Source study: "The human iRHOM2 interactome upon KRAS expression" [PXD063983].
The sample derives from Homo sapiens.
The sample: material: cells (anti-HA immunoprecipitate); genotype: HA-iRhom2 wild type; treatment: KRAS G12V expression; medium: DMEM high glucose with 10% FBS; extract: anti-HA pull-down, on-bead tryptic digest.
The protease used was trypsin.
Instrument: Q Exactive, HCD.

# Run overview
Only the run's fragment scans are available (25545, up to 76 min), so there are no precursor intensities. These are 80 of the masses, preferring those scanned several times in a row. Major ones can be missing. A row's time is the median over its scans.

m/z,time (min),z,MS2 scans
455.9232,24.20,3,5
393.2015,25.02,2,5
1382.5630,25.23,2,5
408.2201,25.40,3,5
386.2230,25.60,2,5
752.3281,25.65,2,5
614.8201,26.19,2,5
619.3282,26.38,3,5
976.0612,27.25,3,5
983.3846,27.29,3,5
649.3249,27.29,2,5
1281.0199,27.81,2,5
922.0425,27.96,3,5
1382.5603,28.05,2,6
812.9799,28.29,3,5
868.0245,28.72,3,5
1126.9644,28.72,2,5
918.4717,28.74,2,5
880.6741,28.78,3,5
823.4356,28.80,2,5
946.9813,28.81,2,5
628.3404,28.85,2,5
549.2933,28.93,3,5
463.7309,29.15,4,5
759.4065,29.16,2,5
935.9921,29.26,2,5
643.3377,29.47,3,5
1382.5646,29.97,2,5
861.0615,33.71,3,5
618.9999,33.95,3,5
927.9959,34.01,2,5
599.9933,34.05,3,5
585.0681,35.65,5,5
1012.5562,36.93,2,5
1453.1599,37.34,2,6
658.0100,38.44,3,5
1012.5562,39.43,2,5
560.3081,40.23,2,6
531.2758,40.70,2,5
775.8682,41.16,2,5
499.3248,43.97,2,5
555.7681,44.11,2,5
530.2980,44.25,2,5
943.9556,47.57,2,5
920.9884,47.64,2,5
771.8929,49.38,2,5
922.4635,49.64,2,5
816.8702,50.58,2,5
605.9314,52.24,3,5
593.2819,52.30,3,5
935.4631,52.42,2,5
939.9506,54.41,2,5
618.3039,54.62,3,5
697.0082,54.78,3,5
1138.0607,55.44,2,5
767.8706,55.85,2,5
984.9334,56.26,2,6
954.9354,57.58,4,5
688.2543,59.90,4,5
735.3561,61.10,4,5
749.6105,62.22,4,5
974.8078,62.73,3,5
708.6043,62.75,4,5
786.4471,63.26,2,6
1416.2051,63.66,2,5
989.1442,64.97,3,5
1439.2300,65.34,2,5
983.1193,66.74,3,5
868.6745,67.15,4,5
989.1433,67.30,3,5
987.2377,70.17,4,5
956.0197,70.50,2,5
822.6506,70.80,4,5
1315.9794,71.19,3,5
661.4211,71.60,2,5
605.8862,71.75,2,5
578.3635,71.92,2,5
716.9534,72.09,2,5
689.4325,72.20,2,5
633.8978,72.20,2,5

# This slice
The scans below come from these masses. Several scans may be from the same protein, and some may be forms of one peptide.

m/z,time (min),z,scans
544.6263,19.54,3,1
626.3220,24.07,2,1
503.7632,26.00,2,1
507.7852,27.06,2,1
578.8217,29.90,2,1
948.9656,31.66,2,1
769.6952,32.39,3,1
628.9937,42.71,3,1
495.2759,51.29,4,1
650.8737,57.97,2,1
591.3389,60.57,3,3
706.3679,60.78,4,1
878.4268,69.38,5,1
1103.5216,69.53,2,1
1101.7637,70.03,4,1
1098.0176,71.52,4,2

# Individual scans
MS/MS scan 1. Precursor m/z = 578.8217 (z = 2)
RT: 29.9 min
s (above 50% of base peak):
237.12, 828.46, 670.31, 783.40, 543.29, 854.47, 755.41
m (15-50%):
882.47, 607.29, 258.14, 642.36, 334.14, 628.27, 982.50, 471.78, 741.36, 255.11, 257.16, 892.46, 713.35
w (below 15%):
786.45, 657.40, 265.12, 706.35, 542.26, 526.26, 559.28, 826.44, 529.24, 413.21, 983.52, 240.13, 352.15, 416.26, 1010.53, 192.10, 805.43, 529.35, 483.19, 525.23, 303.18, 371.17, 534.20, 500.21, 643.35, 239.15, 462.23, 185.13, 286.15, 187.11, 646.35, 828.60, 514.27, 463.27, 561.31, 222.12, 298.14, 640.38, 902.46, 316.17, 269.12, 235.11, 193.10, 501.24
Peaks accounted for: 413.21 is b3 +(+42.01)-VDR, 542.26 is b4 +E, 670.31 is b5 +Q, 783.40 is b6 +L, 882.47 is b7 +V, 1010.53 is b8 +Q, 257.16 is y2-H2O, 258.14 is y2-NH3, 525.23 is b4-NH3, 514.27 is a4, 755.41 is a6, 854.47 is a7, 529.24 is DREQ internal
Putative peptide: (+42.01)-VDREQLVQK [leaning]
Protein: 14-3-3 protein gamma (YWHAG, P61981), if the peptide is right
Probable co-eluting peptide: TYSVVPM(+15.99)TSR/2 at m/z 578.79, with 265.12 is b2, 352.15 is b3, 607.29 is y5, 706.35 is y6, 805.43 is y7, 892.46 is y8

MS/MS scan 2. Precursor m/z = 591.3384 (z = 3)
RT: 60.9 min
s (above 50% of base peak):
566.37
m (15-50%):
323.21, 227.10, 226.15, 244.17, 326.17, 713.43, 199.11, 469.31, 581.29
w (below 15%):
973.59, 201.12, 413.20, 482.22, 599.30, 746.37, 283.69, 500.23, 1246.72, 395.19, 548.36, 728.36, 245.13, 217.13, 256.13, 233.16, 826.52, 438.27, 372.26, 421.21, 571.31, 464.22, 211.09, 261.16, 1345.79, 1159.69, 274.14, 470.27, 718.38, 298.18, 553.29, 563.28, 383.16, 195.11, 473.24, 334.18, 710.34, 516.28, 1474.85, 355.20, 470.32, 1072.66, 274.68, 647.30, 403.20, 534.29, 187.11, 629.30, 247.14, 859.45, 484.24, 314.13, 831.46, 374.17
Peaks accounted for: nothing assigned
Putative peptide: unassigned

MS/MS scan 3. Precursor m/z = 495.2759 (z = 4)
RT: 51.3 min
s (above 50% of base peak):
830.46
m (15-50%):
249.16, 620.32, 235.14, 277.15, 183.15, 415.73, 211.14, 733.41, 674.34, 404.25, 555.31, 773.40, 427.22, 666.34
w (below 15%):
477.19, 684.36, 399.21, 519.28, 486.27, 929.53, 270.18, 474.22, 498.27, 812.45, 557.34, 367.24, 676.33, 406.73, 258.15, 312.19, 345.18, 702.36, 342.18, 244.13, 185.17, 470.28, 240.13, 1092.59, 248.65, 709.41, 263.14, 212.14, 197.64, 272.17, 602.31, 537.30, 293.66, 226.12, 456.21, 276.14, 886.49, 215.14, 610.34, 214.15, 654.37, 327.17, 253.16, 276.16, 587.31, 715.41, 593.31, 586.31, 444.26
Peaks accounted for: 276.16 is y2 +EK, 404.25 is y3 +K, 519.28 is y4 +D, 620.32 is y5 +T, 733.41 is y6 +L, 830.46 is y7 +P, 415.73 is y7(2+), 929.53 is y8 +V, 1092.59 is y9 +Y, 498.27 is y13(3+), 276.14 is b2 +M(+15.99)K, 486.27 is b4 +PL, 674.34 is b6 +MG, 773.40 is b7 +V, 886.49 is b8 +I, 258.15 is y2-H2O, 602.31 is y5-H2O, 812.45 is y7-H2O, 406.73 is y7-H2O(2+), 212.14 is b2-CH4SO, 610.34 is b6-CH4SO, 709.41 is b7-CH4SO, 183.15 is PL-CO internal, 211.14 is PL internal, 215.14 is LT internal, 235.14 is YV-CO internal, 244.13 is DK internal, 249.16 is IY-CO internal, 263.14 is YV internal, 270.18 is GVI internal, 277.15 is IY internal, 312.19 is PLT internal, 327.17 is TDK-H2O internal, 342.18 is PLM internal, 345.18 is TDK internal, 399.21 is PLMG internal, 427.22 is PLTD internal, 474.22 is TDKE internal, 555.31 is PLTDK internal, 684.36 is PLTDKE internal
Putative peptide: M(+15.99)KPLMGVIYVPLTDKEK [fairly confident]; else MKPLM(+15.99)GVIYVPLTDKEK [doubtful]
The fragments leave the site open.
Protein: Protein-L-isoaspartate(D-aspartate) O-methyltransferase (PCMT1, P22061)

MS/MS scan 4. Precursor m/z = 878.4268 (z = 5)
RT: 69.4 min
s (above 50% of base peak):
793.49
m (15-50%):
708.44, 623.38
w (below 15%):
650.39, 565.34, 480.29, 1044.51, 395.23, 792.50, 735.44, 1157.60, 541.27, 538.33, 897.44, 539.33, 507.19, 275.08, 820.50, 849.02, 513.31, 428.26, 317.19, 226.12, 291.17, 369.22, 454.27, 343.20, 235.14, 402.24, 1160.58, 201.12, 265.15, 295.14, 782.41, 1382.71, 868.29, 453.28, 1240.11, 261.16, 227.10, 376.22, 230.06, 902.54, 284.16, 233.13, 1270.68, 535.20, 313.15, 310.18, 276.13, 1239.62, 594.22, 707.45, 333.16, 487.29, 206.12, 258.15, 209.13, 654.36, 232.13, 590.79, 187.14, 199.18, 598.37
Peaks accounted for: 541.27 is y5, 654.36 is y6 +L, 782.41 is y7 +Q, 897.44 is y8 +D, 1044.51 is y9 +F, 1157.60 is y10 +L, 1270.68 is y11 +L, 1160.58 is y20(2+), 1239.62 is y22(2+) +SA, 275.08 is b2 +C(+57.02)N, 535.20 is b4 +PY, 868.29 is b7 +MDS, 201.12 is y2-NH3, 258.15 is y3-NH3, 1382.71 is y12-NH3
Putative peptide: C(+57.02)NPYMDSPQSIGFQATISAPHMHAYALELLFDQLHEGAK [fairly confident]
Protein: Protein-L-isoaspartate(D-aspartate) O-methyltransferase (PCMT1, P22061)

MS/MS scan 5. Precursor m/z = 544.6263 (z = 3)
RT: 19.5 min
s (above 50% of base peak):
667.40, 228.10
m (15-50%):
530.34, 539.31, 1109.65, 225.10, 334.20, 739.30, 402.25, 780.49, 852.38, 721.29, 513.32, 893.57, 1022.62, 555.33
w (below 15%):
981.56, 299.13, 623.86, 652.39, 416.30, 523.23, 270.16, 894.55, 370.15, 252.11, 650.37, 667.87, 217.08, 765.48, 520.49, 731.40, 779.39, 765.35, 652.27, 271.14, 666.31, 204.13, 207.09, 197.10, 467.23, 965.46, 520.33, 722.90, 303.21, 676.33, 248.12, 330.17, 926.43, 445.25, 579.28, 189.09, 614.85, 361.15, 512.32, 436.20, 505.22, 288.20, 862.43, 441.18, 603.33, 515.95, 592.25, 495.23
Peaks accounted for: 303.21 is y2 +RK, 416.30 is y3 +L, 530.34 is y4 +N, 667.40 is y5 +H, 334.20 is y5(2+), 780.49 is y6 +I, 893.57 is y7 +L, 1022.62 is y8 +E, 1109.65 is y9 +S, 555.33 is y9(2+), 623.86 is y10(2+) +H, 731.40 is y13(2+) +GAS, 228.10 is b3 +(+26.02)-SGG, 299.13 is b4 +A, 523.23 is b6 +SH, 739.30 is b8 +SE, 370.15 is b8(2+), 852.38 is b9 +L, 965.46 is b10 +I, 513.32 is y4-NH3, 650.37 is y5-NH3, 614.85 is y10-H2O(2+), 722.90 is y13-NH3(2+), 505.22 is b6-H2O, 592.25 is b7-H2O, 721.29 is b8-H2O, 361.15 is b8-H2O(2+), 271.14 is a4, 495.23 is a6, 189.09 is SE-CO internal, 197.10 is SH-CO internal, 207.09 is SH-H2O internal, 217.08 is SE internal, 225.10 is SH internal, 252.11 is HN internal, 330.17 is SEL internal, 441.18 is SHSE internal, 467.23 is HSEL internal
Putative peptide: (+26.02)-SGGASHSELIHNLRK [fairly confident]
Protein: Protein-L-isoaspartate(D-aspartate) O-methyltransferase (PCMT1, P22061)

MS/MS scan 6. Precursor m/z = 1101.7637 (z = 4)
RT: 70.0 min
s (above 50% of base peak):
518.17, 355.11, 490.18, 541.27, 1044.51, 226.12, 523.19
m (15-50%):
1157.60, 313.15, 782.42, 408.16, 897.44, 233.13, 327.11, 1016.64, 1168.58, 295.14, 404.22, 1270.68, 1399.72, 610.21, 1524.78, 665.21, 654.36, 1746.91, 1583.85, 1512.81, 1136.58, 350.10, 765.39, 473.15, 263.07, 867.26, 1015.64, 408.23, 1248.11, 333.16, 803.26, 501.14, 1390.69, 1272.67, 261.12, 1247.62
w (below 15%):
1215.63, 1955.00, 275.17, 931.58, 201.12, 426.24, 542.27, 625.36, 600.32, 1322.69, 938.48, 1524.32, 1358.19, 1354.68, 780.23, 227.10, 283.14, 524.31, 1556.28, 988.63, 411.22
Against scan 4, this peptide measures about 15.93 Da heavier. Shared peaks include scan 4's y5, y6, y7, y8, y9, y10 and y11.
Peaks accounted for: 275.17 is y3 +GAK, 404.22 is y4 +E, 541.27 is y5 +H, 654.36 is y6 +L, 782.42 is y7 +Q, 897.44 is y8 +D, 1044.51 is y9 +F, 1157.60 is y10 +L, 1270.68 is y11 +L, 1399.72 is y12 +E, 1512.81 is y13 +L, 1583.85 is y14 +A, 1746.91 is y15 +Y, 1955.00 is y17 +HA, 1168.58 is y20(2+) +PHM(+15.99), 1247.62 is y22(2+) +SA, 1354.68 is y24(2+) +TI, 1556.28 is y28(2+), 201.12 is y2-NH3, 765.39 is y7-NH3, 1136.58 is y20-CH4SO(2+), 1322.69 is y24-CH4SO(2+), 355.11 is b3-NH3, 518.17 is b4-NH3, 226.12 is PQ internal, 233.13 is PY-CO internal, 261.12 is PY internal, 295.14 is SPQ-H2O internal, 313.15 is SPQ internal, 333.16 is GFQ internal, 426.24 is PQSI internal
Putative peptide: C(+57.02)NPYMDSPQSIGFQATISAPHM(+15.99)HAYALELLFDQLHEGAK [fairly confident]
Protein: Protein-L-isoaspartate(D-aspartate) O-methyltransferase (PCMT1, P22061)

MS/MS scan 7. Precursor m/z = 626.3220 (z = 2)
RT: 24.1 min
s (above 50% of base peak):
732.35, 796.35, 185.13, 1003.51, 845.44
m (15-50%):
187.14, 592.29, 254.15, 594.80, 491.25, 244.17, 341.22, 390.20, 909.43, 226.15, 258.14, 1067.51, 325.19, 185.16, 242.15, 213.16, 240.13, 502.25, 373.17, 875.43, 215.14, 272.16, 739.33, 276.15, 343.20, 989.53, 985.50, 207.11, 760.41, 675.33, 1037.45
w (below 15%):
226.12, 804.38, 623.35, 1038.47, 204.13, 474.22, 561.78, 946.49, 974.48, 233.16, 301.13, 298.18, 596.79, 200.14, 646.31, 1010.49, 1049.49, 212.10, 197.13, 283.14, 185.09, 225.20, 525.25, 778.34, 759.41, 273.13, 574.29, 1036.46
Peaks accounted for: 276.15 is y2 +EK, 390.20 is y3 +N, 491.25 is y4 +T, 592.29 is y5 +T, 739.33 is y6 +M(+15.99), 796.35 is y7 +G, 909.43 is y8 +L, 1010.49 is y9 +T, 1067.51 is y10 +G, 185.13 is b2 +AL, 242.15 is b3 +G, 343.20 is b4 +T, 258.14 is y2-H2O, 373.17 is y3-NH3, 474.22 is y4-NH3, 574.29 is y5-H2O, 675.33 is y6-CH4SO, 732.35 is y7-CH4SO, 778.34 is y7-H2O, 845.44 is y8-CH4SO, 946.49 is y9-CH4SO, 1003.51 is y10-CH4SO, 1049.49 is y10-H2O, 525.25 is y10-H2O(2+), 325.19 is b4-H2O, 254.15 is LGT-H2O internal, 272.16 is LGT internal
Putative peptide: ALGTLGM(+15.99)TTNEK [fairly confident]
Protein: E3 ubiquitin-protein ligase UBR4 (UBR4, Q5T4S7)

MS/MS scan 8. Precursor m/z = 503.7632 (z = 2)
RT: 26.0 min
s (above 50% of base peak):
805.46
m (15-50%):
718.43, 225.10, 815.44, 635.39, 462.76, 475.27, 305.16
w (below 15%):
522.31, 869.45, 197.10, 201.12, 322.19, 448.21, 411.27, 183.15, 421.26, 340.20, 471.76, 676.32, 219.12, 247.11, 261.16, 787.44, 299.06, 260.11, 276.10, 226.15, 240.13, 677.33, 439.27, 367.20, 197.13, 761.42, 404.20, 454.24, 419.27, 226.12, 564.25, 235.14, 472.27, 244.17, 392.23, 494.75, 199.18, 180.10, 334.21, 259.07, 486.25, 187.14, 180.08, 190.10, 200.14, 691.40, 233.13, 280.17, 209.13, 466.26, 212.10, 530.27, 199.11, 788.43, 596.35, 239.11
Peaks accounted for: 322.19 is y2 +FR, 421.26 is y3 +V, 522.31 is y4 +T, 635.39 is y5 +L, 869.45 is y7 +SM(+15.99), 225.10 is b2 +HS, 305.16 is y2-NH3, 718.43 is y6-CH4SO, 805.46 is y7-CH4SO, 197.10 is a2, 494.75 is precursor-H2O(2+)
Putative peptide: HSM(+15.99)LTVFR [confident]
Protein: 1-acyl-sn-glycerol-3-phosphate acyltransferase alpha (AGPAT1, Q99943)

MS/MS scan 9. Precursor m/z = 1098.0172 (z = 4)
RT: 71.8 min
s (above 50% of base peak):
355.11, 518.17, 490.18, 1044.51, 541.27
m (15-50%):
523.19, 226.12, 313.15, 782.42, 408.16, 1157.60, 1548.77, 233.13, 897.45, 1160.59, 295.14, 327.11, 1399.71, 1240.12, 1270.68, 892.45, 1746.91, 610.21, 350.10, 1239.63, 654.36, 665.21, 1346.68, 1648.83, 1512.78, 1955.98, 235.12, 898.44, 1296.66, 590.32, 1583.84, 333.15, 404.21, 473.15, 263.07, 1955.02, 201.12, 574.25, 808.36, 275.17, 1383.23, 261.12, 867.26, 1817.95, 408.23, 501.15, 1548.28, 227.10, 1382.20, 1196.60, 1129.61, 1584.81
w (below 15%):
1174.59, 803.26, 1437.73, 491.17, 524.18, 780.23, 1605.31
Compared with scan 4, this peptide measures about 0.94 Da heavier. Recurring here: that scan's y6, y7, y8, y9, y10, y11, y20(2+) and y22(2+).
Peaks accounted for: 275.17 is y3 +GAK, 404.21 is y4 +E, 541.27 is y5 +H, 654.36 is y6 +L, 782.42 is y7 +Q, 897.45 is y8 +D, 1044.51 is y9 +F, 1157.60 is y10 +L, 1270.68 is y11 +L, 1399.71 is y12 +E, 1583.84 is y14 +AL, 1746.91 is y15 +Y, 1817.95 is y16 +A, 1955.02 is y17 +H, 1160.59 is y20(2+) +PHM, 1239.63 is y22(2+) +SA, 1346.68 is y24(2+) +TI, 1382.20 is y25(2+) +A, 1548.77 is y28(2+) +GFQ(+0.98), 1605.31 is y29(2+) +I, 1648.83 is y30(2+) +S, 1174.59 is y32(3+) +PQ, 201.12 is y2-NH3, 1437.73 is y26-H2O(2+), 355.11 is b3-NH3, 518.17 is b4-NH3, 226.12 is PQ internal, 233.13 is PY-CO internal, 235.12 is PH internal, 261.12 is PY internal, 295.14 is SPQ-H2O internal, 313.15 is SPQ internal, 574.25 is PHMHA internal
Putative peptide: C(+57.02)NPYMDSPQSIGFQ(+0.98)ATISAPHMHAYALELLFDQLHEGAK [tentative]; else C(+57.02)NPYMDSPQSIGFQATISAPHMHAYALELLFDQLHEGAK as its M+1 isotope [doubtful]; else C(+57.02)NPYMDSPQ(+0.98)SIGFQATISAPHMHAYALELLFDQLHEGAK [doubtful]; else C(+57.02)N(+0.98)PYMDSPQSIGFQATISAPHMHAYALELLFDQLHEGAK [doubtful]
Protein: Protein-L-isoaspartate(D-aspartate) O-methyltransferase (PCMT1, P22061)

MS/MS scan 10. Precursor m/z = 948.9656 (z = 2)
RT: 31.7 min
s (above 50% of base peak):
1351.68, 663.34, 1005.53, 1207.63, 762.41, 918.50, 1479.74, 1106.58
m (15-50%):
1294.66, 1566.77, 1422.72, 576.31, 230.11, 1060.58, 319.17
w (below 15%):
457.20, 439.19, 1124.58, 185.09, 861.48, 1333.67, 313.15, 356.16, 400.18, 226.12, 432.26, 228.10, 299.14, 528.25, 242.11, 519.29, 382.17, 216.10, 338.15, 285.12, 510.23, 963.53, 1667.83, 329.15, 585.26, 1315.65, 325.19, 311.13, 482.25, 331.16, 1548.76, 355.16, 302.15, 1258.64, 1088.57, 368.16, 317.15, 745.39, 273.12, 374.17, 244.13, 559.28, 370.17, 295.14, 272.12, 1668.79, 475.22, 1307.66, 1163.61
Peaks accounted for: 319.17 is y3 +GSR, 432.26 is y4 +L, 519.29 is y5 +S, 576.31 is y6 +G, 663.34 is y7 +S, 762.41 is y8 +V, 861.48 is y9 +V, 918.50 is y10 +G, 1005.53 is y11 +S, 1106.58 is y12 +T, 1207.63 is y13 +T, 1294.66 is y14 +S, 1351.68 is y15 +G, 1422.72 is y16 +A, 1479.74 is y17 +G, 1566.77 is y18 +S, 1667.83 is y19 +T, 230.11 is b3 +SAA, 331.16 is b4 +T, 475.22 is b6 +SG, 302.15 is y3-NH3, 559.28 is y6-NH3, 1088.57 is y12-H2O, 1333.67 is y15-H2O, 1548.76 is y18-H2O, 313.15 is b4-H2O, 400.18 is b5-H2O, 457.20 is b6-H2O, 528.25 is b7-H2O, 585.26 is b8-H2O, 216.10 is SGA internal, 226.12 is AAT-H2O internal, 244.13 is AAT internal, 273.12 is SGAG internal, 317.15 is ATSG internal
Putative peptide: SAATSGAGSTTSGVVSGSLGSR [confident]
Protein: E3 ubiquitin-protein ligase HUWE1 (HUWE1, Q7Z6Z7)

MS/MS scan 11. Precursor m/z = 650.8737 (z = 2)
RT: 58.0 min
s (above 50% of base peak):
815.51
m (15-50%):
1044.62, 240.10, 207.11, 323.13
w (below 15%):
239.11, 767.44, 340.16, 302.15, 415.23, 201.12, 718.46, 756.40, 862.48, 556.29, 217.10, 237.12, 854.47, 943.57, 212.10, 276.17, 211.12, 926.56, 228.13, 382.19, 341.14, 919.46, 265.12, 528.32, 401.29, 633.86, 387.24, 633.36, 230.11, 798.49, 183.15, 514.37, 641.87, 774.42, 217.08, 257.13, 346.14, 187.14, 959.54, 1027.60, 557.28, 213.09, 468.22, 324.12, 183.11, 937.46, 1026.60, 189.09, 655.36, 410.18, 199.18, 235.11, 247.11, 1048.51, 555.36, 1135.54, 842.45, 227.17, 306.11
Peaks accounted for: 401.29 is y3 +LLR, 514.37 is y4 +I, 718.46 is y6 +GF, 815.51 is y7 +P, 943.57 is y8 +Q, 1044.62 is y9 +T, 257.13 is b2 +QQ, 798.49 is y7-NH3, 926.56 is y8-NH3, 1027.60 is y9-NH3, 239.11 is b2-H2O, 240.10 is b2-NH3, 340.16 is b3-H2O, 341.14 is b3-NH3, 468.22 is b4-H2O, 641.87 is precursor-H2O(2+), 199.18 is IL-CO internal, 212.10 is QT-H2O internal, 227.17 is IL internal, 230.11 is QT internal, 302.15 is PGF internal, 415.23 is PGFI internal, 528.32 is PGFIL internal
Putative peptide: QQTQPGFILLR [confident]
Protein: Telomere length regulation protein TEL2 homolog (TELO2, Q9Y4R8)

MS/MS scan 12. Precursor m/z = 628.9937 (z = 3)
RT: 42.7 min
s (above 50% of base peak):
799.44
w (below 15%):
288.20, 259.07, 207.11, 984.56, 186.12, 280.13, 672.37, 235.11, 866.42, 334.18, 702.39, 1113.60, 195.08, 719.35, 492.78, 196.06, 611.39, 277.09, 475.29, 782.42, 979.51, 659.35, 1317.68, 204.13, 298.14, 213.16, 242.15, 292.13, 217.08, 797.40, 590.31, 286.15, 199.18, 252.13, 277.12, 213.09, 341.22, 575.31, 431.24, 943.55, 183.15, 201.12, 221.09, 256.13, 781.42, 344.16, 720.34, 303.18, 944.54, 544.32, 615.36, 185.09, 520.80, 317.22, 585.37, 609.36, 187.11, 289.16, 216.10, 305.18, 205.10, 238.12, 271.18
Peaks accounted for: 303.18 is y2 +QR, 431.24 is y3 +Q, 544.32 is y4 +I, 615.36 is y5 +A, 702.39 is y6 +S, 799.44 is y7 +P, 984.56 is y8 +K(+57.02), 492.78 is y8(2+), 1113.60 is y9 +E, 1317.68 is y11 +GF, 659.35 is y11(2+), 334.18 is b3 +GIY, 286.15 is y2-NH3, 781.42 is y7-H2O, 782.42 is y7-NH3, 719.35 is b13-NH3(2+), 185.09 is PS internal, 205.10 is GF internal, 207.11 is YA-CO internal, 221.09 is YG internal, 235.11 is YA internal, 238.12 is PSA-H2O internal, 242.15 is IQ internal, 256.13 is PSA internal, 277.12 is FE internal, 292.13 is AYG internal
Putative peptide: GIYAYGFEK(+57.02)PSAIQQR [fairly confident]
Protein: Eukaryotic initiation factor 4A-I (EIF4A1, P60842) (or a close relative)

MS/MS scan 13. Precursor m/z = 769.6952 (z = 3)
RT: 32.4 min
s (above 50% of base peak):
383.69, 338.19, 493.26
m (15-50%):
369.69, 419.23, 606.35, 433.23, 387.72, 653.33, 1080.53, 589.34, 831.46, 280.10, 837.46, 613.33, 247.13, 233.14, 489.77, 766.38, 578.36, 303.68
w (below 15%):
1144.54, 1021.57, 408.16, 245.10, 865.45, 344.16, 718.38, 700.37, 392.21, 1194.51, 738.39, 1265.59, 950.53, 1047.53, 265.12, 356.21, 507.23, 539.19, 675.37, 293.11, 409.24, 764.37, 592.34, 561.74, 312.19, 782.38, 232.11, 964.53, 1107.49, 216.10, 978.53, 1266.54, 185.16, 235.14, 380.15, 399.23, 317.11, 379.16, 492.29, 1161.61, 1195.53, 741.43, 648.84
Peaks accounted for: 409.24 is y3 +YVK, 653.33 is y5 +PM(+15.99), 782.38 is y6 +E, 356.21 is b3 +RQA, 493.26 is b4 +H, 247.13 is b4(2+), 606.35 is b5 +L, 303.68 is b5(2+), 766.38 is b6 +C(+57.02), 383.69 is b6(2+), 865.45 is b7 +V, 433.23 is b7(2+), 978.53 is b8 +L, 489.77 is b8(2+), 392.21 is y3-NH3, 589.34 is y5-CH4SO, 718.38 is y6-CH4SO, 764.37 is y6-H2O, 1194.51 is y10-CH4SO, 578.36 is a5, 738.39 is a6, 837.46 is a7, 950.53 is a8, 245.10 is PM(+15.99) internal, 408.16 is PM(+15.99)Y internal, 507.23 is PM(+15.99)YV internal
Putative peptide: RQAHLC(+57.02)VLASNC(+57.02)DEPM(+15.99)YVK [confident]
Protein: Small ribosomal subunit protein eS12 (RPS12, P25398)

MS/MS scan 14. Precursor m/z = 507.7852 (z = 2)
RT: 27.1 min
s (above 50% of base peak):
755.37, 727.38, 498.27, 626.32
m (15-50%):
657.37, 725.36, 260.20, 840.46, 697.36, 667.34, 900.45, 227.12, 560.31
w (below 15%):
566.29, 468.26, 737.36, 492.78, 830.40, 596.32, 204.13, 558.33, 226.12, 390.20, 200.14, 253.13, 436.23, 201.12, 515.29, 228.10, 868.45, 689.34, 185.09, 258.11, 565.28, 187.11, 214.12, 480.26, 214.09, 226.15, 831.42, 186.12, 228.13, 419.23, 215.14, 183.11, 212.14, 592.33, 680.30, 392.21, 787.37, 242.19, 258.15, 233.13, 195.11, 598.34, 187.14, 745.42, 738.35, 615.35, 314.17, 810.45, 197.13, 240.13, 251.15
Peaks accounted for: 260.20 is y2 +LK, 498.27 is b4, 626.32 is b5 +Q, 755.37 is b6 +E, 868.45 is b7 +L, 242.19 is y2-H2O, 253.13 is b2-NH3, 480.26 is b4-H2O, 737.36 is b6-H2O, 738.35 is b6-NH3, 727.38 is a6, 840.46 is a7
Putative peptide: (+26.02)-SRLDQELK [leaning]
Protein: Small ribosomal subunit protein uS4 (RPS9, P46781), if the peptide is right

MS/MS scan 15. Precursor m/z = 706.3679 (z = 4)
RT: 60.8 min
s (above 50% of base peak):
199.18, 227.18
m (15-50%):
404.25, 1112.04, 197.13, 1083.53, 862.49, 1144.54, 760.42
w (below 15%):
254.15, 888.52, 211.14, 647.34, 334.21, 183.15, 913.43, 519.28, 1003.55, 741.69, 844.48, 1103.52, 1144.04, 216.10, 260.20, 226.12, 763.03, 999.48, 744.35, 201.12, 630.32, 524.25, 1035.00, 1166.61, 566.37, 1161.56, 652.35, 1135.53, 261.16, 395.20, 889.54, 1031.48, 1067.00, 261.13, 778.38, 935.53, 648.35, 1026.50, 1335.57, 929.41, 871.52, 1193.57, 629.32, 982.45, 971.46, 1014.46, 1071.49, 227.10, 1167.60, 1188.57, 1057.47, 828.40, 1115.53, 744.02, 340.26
Peaks accounted for: 260.20 is y2 +IK, 404.25 is y4 +GS, 519.28 is y5 +D, 647.34 is y6 +Q, 760.42 is y7 +L, 888.52 is y8 +K, 1003.55 is y9 +D, 1166.61 is y10 +Y, 1031.48 is y18(2+), 1067.00 is y19(2+) +A, 1115.53 is y20(2+) +P, 744.02 is y20(3+), 1144.04 is y21(2+) +G, 763.03 is y21(3+), 1193.57 is y22(2+) +V, 828.40 is y23(3+) +P, 227.18 is b2 +LI, 340.26 is b3 +L, 629.32 is y6-H2O, 999.48 is y18-CH4SO(2+), 1035.00 is y19-CH4SO(2+), 1083.53 is y20-CH4SO(2+), 1112.04 is y21-CH4SO(2+), 1135.53 is y21-NH3(2+), 199.18 is a2, 183.15 is LP-CO internal, 197.13 is PV internal, 201.12 is SI internal, 211.14 is LP internal, 226.12 is GPA internal, 254.15 is PVG internal, 261.13 is M(+15.99)L internal, 744.35 is y20(3+) 13C, 1144.54 is y21(2+) 13C
Putative peptide: LILPVGPAGGNQM(+15.99)LEQYDKLQDGSIK with a sodium ion in place of a proton (+21.982 Da); the site is not settled [fairly confident]
Protein: Protein-L-isoaspartate(D-aspartate) O-methyltransferase (PCMT1, P22061)

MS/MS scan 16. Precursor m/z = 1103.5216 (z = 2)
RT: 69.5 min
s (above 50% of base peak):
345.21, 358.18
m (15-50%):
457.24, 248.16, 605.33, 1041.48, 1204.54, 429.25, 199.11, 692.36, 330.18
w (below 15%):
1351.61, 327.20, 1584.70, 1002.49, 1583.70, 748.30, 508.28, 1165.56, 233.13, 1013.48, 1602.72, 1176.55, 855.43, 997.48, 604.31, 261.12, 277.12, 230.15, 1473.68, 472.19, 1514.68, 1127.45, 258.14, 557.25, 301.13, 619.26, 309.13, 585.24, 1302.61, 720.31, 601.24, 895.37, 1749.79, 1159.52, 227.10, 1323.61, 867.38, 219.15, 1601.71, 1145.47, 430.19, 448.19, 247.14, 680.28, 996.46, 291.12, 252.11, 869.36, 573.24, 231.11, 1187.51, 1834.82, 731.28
Peaks accounted for: 248.16 is y2 +TK, 345.21 is y3 +P, 508.28 is y4 +Y, 605.33 is y5 +P, 692.36 is y6 +S, 855.43 is y7 +Y, 1002.49 is y8 +F, 1165.56 is y9 +Y, 1302.61 is y10 +H, 1473.68 is y12 +GN, 1602.72 is y13 +E, 1749.79 is y14 +F, 358.18 is b3 +(-17.03)-QFV, 457.24 is b4 +V, 604.31 is b5 +F, 1041.48 is b9, 1204.54 is b10 +Y, 1351.61 is b11 +F, 1514.68 is b12 +Y, 1601.71 is b13 +S, 230.15 is y2-H2O, 327.20 is y3-H2O, 1187.51 is b10-NH3, 1583.70 is b13-H2O, 231.11 is a2, 330.18 is a3, 429.25 is a4, 1013.48 is a9, 1176.55 is a10, 1323.61 is a11, 199.11 is PT internal, 219.15 is FV-CO internal, 233.13 is PY-CO internal, 247.14 is FV internal, 252.11 is NH internal, 261.12 is PY internal, 277.12 is FE internal, 301.13 is HY internal, 309.13 is GNH internal, 472.19 is GNHY internal, 1584.70 is b13-H2O 13C
Putative peptide: (-17.03)-QFVVFEGNHYFYSPYPTK [confident]
Protein: Dolichyl-diphosphooligosaccharide--protein glycosyltransferase subunit 1 (RPN1, P04843)

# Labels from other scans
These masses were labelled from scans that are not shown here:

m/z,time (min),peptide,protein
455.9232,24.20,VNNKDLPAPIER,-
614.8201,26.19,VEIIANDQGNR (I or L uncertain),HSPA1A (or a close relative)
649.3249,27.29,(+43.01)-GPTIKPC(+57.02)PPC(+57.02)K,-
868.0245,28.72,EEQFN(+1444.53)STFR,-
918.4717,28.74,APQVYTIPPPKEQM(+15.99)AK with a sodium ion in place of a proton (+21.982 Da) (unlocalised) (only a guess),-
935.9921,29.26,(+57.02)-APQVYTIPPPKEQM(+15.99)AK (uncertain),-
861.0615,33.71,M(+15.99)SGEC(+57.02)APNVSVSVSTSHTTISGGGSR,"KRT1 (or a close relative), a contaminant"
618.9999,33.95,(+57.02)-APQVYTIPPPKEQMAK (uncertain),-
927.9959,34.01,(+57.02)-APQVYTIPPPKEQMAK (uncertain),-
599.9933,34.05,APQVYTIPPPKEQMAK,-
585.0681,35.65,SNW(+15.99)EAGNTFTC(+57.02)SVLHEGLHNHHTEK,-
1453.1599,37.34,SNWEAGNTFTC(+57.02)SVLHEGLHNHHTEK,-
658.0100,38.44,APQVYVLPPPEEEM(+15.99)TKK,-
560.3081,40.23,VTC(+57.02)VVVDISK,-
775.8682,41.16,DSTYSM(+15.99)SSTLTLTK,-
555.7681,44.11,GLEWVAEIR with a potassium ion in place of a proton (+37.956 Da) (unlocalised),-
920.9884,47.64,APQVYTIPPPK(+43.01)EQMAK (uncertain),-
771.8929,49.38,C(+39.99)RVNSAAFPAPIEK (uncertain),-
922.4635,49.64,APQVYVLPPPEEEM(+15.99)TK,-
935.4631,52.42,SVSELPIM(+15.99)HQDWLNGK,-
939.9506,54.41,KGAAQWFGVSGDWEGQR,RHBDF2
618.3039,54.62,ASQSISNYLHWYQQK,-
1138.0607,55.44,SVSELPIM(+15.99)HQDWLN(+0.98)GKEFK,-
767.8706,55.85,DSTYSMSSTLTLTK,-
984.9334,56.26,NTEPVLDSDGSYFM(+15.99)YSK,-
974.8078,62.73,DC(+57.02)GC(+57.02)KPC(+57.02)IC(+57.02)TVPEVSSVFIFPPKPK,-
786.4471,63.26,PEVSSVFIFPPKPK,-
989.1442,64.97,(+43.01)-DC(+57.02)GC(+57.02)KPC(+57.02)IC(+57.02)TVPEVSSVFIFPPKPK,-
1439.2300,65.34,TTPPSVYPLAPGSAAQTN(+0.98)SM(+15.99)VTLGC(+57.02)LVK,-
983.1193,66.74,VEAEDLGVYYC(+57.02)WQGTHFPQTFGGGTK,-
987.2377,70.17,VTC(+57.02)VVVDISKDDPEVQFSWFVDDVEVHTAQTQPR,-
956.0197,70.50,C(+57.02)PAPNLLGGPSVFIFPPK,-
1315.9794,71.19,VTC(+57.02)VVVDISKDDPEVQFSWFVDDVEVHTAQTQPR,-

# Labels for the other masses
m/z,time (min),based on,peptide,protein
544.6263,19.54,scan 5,(+26.02)-SGGASHSELIHNLRK,PCMT1
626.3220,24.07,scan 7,ALGTLGM(+15.99)TTNEK,UBR4
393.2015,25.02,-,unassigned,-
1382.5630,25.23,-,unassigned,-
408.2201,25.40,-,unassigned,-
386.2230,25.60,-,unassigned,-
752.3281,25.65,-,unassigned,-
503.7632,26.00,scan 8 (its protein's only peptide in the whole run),HSM(+15.99)LTVFR,AGPAT1 (rests on one peptide)
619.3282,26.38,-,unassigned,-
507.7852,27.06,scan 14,(+26.02)-SRLDQELK (uncertain),"RPS9, if the peptide is right"
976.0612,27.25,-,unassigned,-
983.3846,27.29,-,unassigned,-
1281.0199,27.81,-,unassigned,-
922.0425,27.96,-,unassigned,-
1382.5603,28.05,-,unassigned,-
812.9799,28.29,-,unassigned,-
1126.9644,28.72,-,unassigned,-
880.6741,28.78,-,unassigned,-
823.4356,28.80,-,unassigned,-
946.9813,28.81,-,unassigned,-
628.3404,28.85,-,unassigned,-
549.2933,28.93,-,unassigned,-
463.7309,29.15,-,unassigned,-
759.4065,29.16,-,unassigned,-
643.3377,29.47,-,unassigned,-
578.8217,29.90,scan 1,(+42.01)-VDREQLVQK (uncertain),"YWHAG, if the peptide is right"
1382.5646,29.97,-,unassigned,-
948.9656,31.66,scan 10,SAATSGAGSTTSGVVSGSLGSR,HUWE1
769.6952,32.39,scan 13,RQAHLC(+57.02)VLASNC(+57.02)DEPM(+15.99)YVK,RPS12
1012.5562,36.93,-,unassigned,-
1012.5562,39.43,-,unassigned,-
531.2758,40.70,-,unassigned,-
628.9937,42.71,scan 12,GIYAYGFEK(+57.02)PSAIQQR,EIF4A1 (or a close relative)
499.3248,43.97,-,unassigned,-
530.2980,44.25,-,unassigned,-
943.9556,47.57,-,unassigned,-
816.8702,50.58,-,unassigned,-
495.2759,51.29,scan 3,M(+15.99)KPLMGVIYVPLTDKEK (site uncertain),PCMT1
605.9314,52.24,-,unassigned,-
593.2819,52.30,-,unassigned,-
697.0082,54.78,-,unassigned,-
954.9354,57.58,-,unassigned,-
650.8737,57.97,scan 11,QQTQPGFILLR,TELO2
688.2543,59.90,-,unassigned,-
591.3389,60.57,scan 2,unassigned,-
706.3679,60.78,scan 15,LILPVGPAGGNQM(+15.99)LEQYDKLQDGSIK + a sodium ion in place of a proton (+21.982 Da) (site open),PCMT1
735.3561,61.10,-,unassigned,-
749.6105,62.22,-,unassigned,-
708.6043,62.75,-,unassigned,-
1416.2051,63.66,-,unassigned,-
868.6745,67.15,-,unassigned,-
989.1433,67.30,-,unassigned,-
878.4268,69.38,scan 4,C(+57.02)NPYMDSPQSIGFQATISAPHMHAYALELLFDQLHEGAK,PCMT1
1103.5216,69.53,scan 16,(-17.03)-QFVVFEGNHYFYSPYPTK,RPN1
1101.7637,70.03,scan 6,C(+57.02)NPYMDSPQSIGFQATISAPHM(+15.99)HAYALELLFDQLHEGAK,PCMT1
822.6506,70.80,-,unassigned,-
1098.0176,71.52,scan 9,C(+57.02)NPYMDSPQSIGFQ(+0.98)ATISAPHMHAYALELLFDQLHEGAK (modification uncertain),PCMT1
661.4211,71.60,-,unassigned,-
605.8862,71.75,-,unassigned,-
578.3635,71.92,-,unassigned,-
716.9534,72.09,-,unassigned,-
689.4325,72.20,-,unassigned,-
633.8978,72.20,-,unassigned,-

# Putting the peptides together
- Scans 3, 4, 5, 6, 9 and 15: 4 peptides of Protein-L-isoaspartate(D-aspartate) O-methyltransferase (PCMT1, P22061). These scans cover residues 5-19, 43-81 and 179-221 of its 227 residues.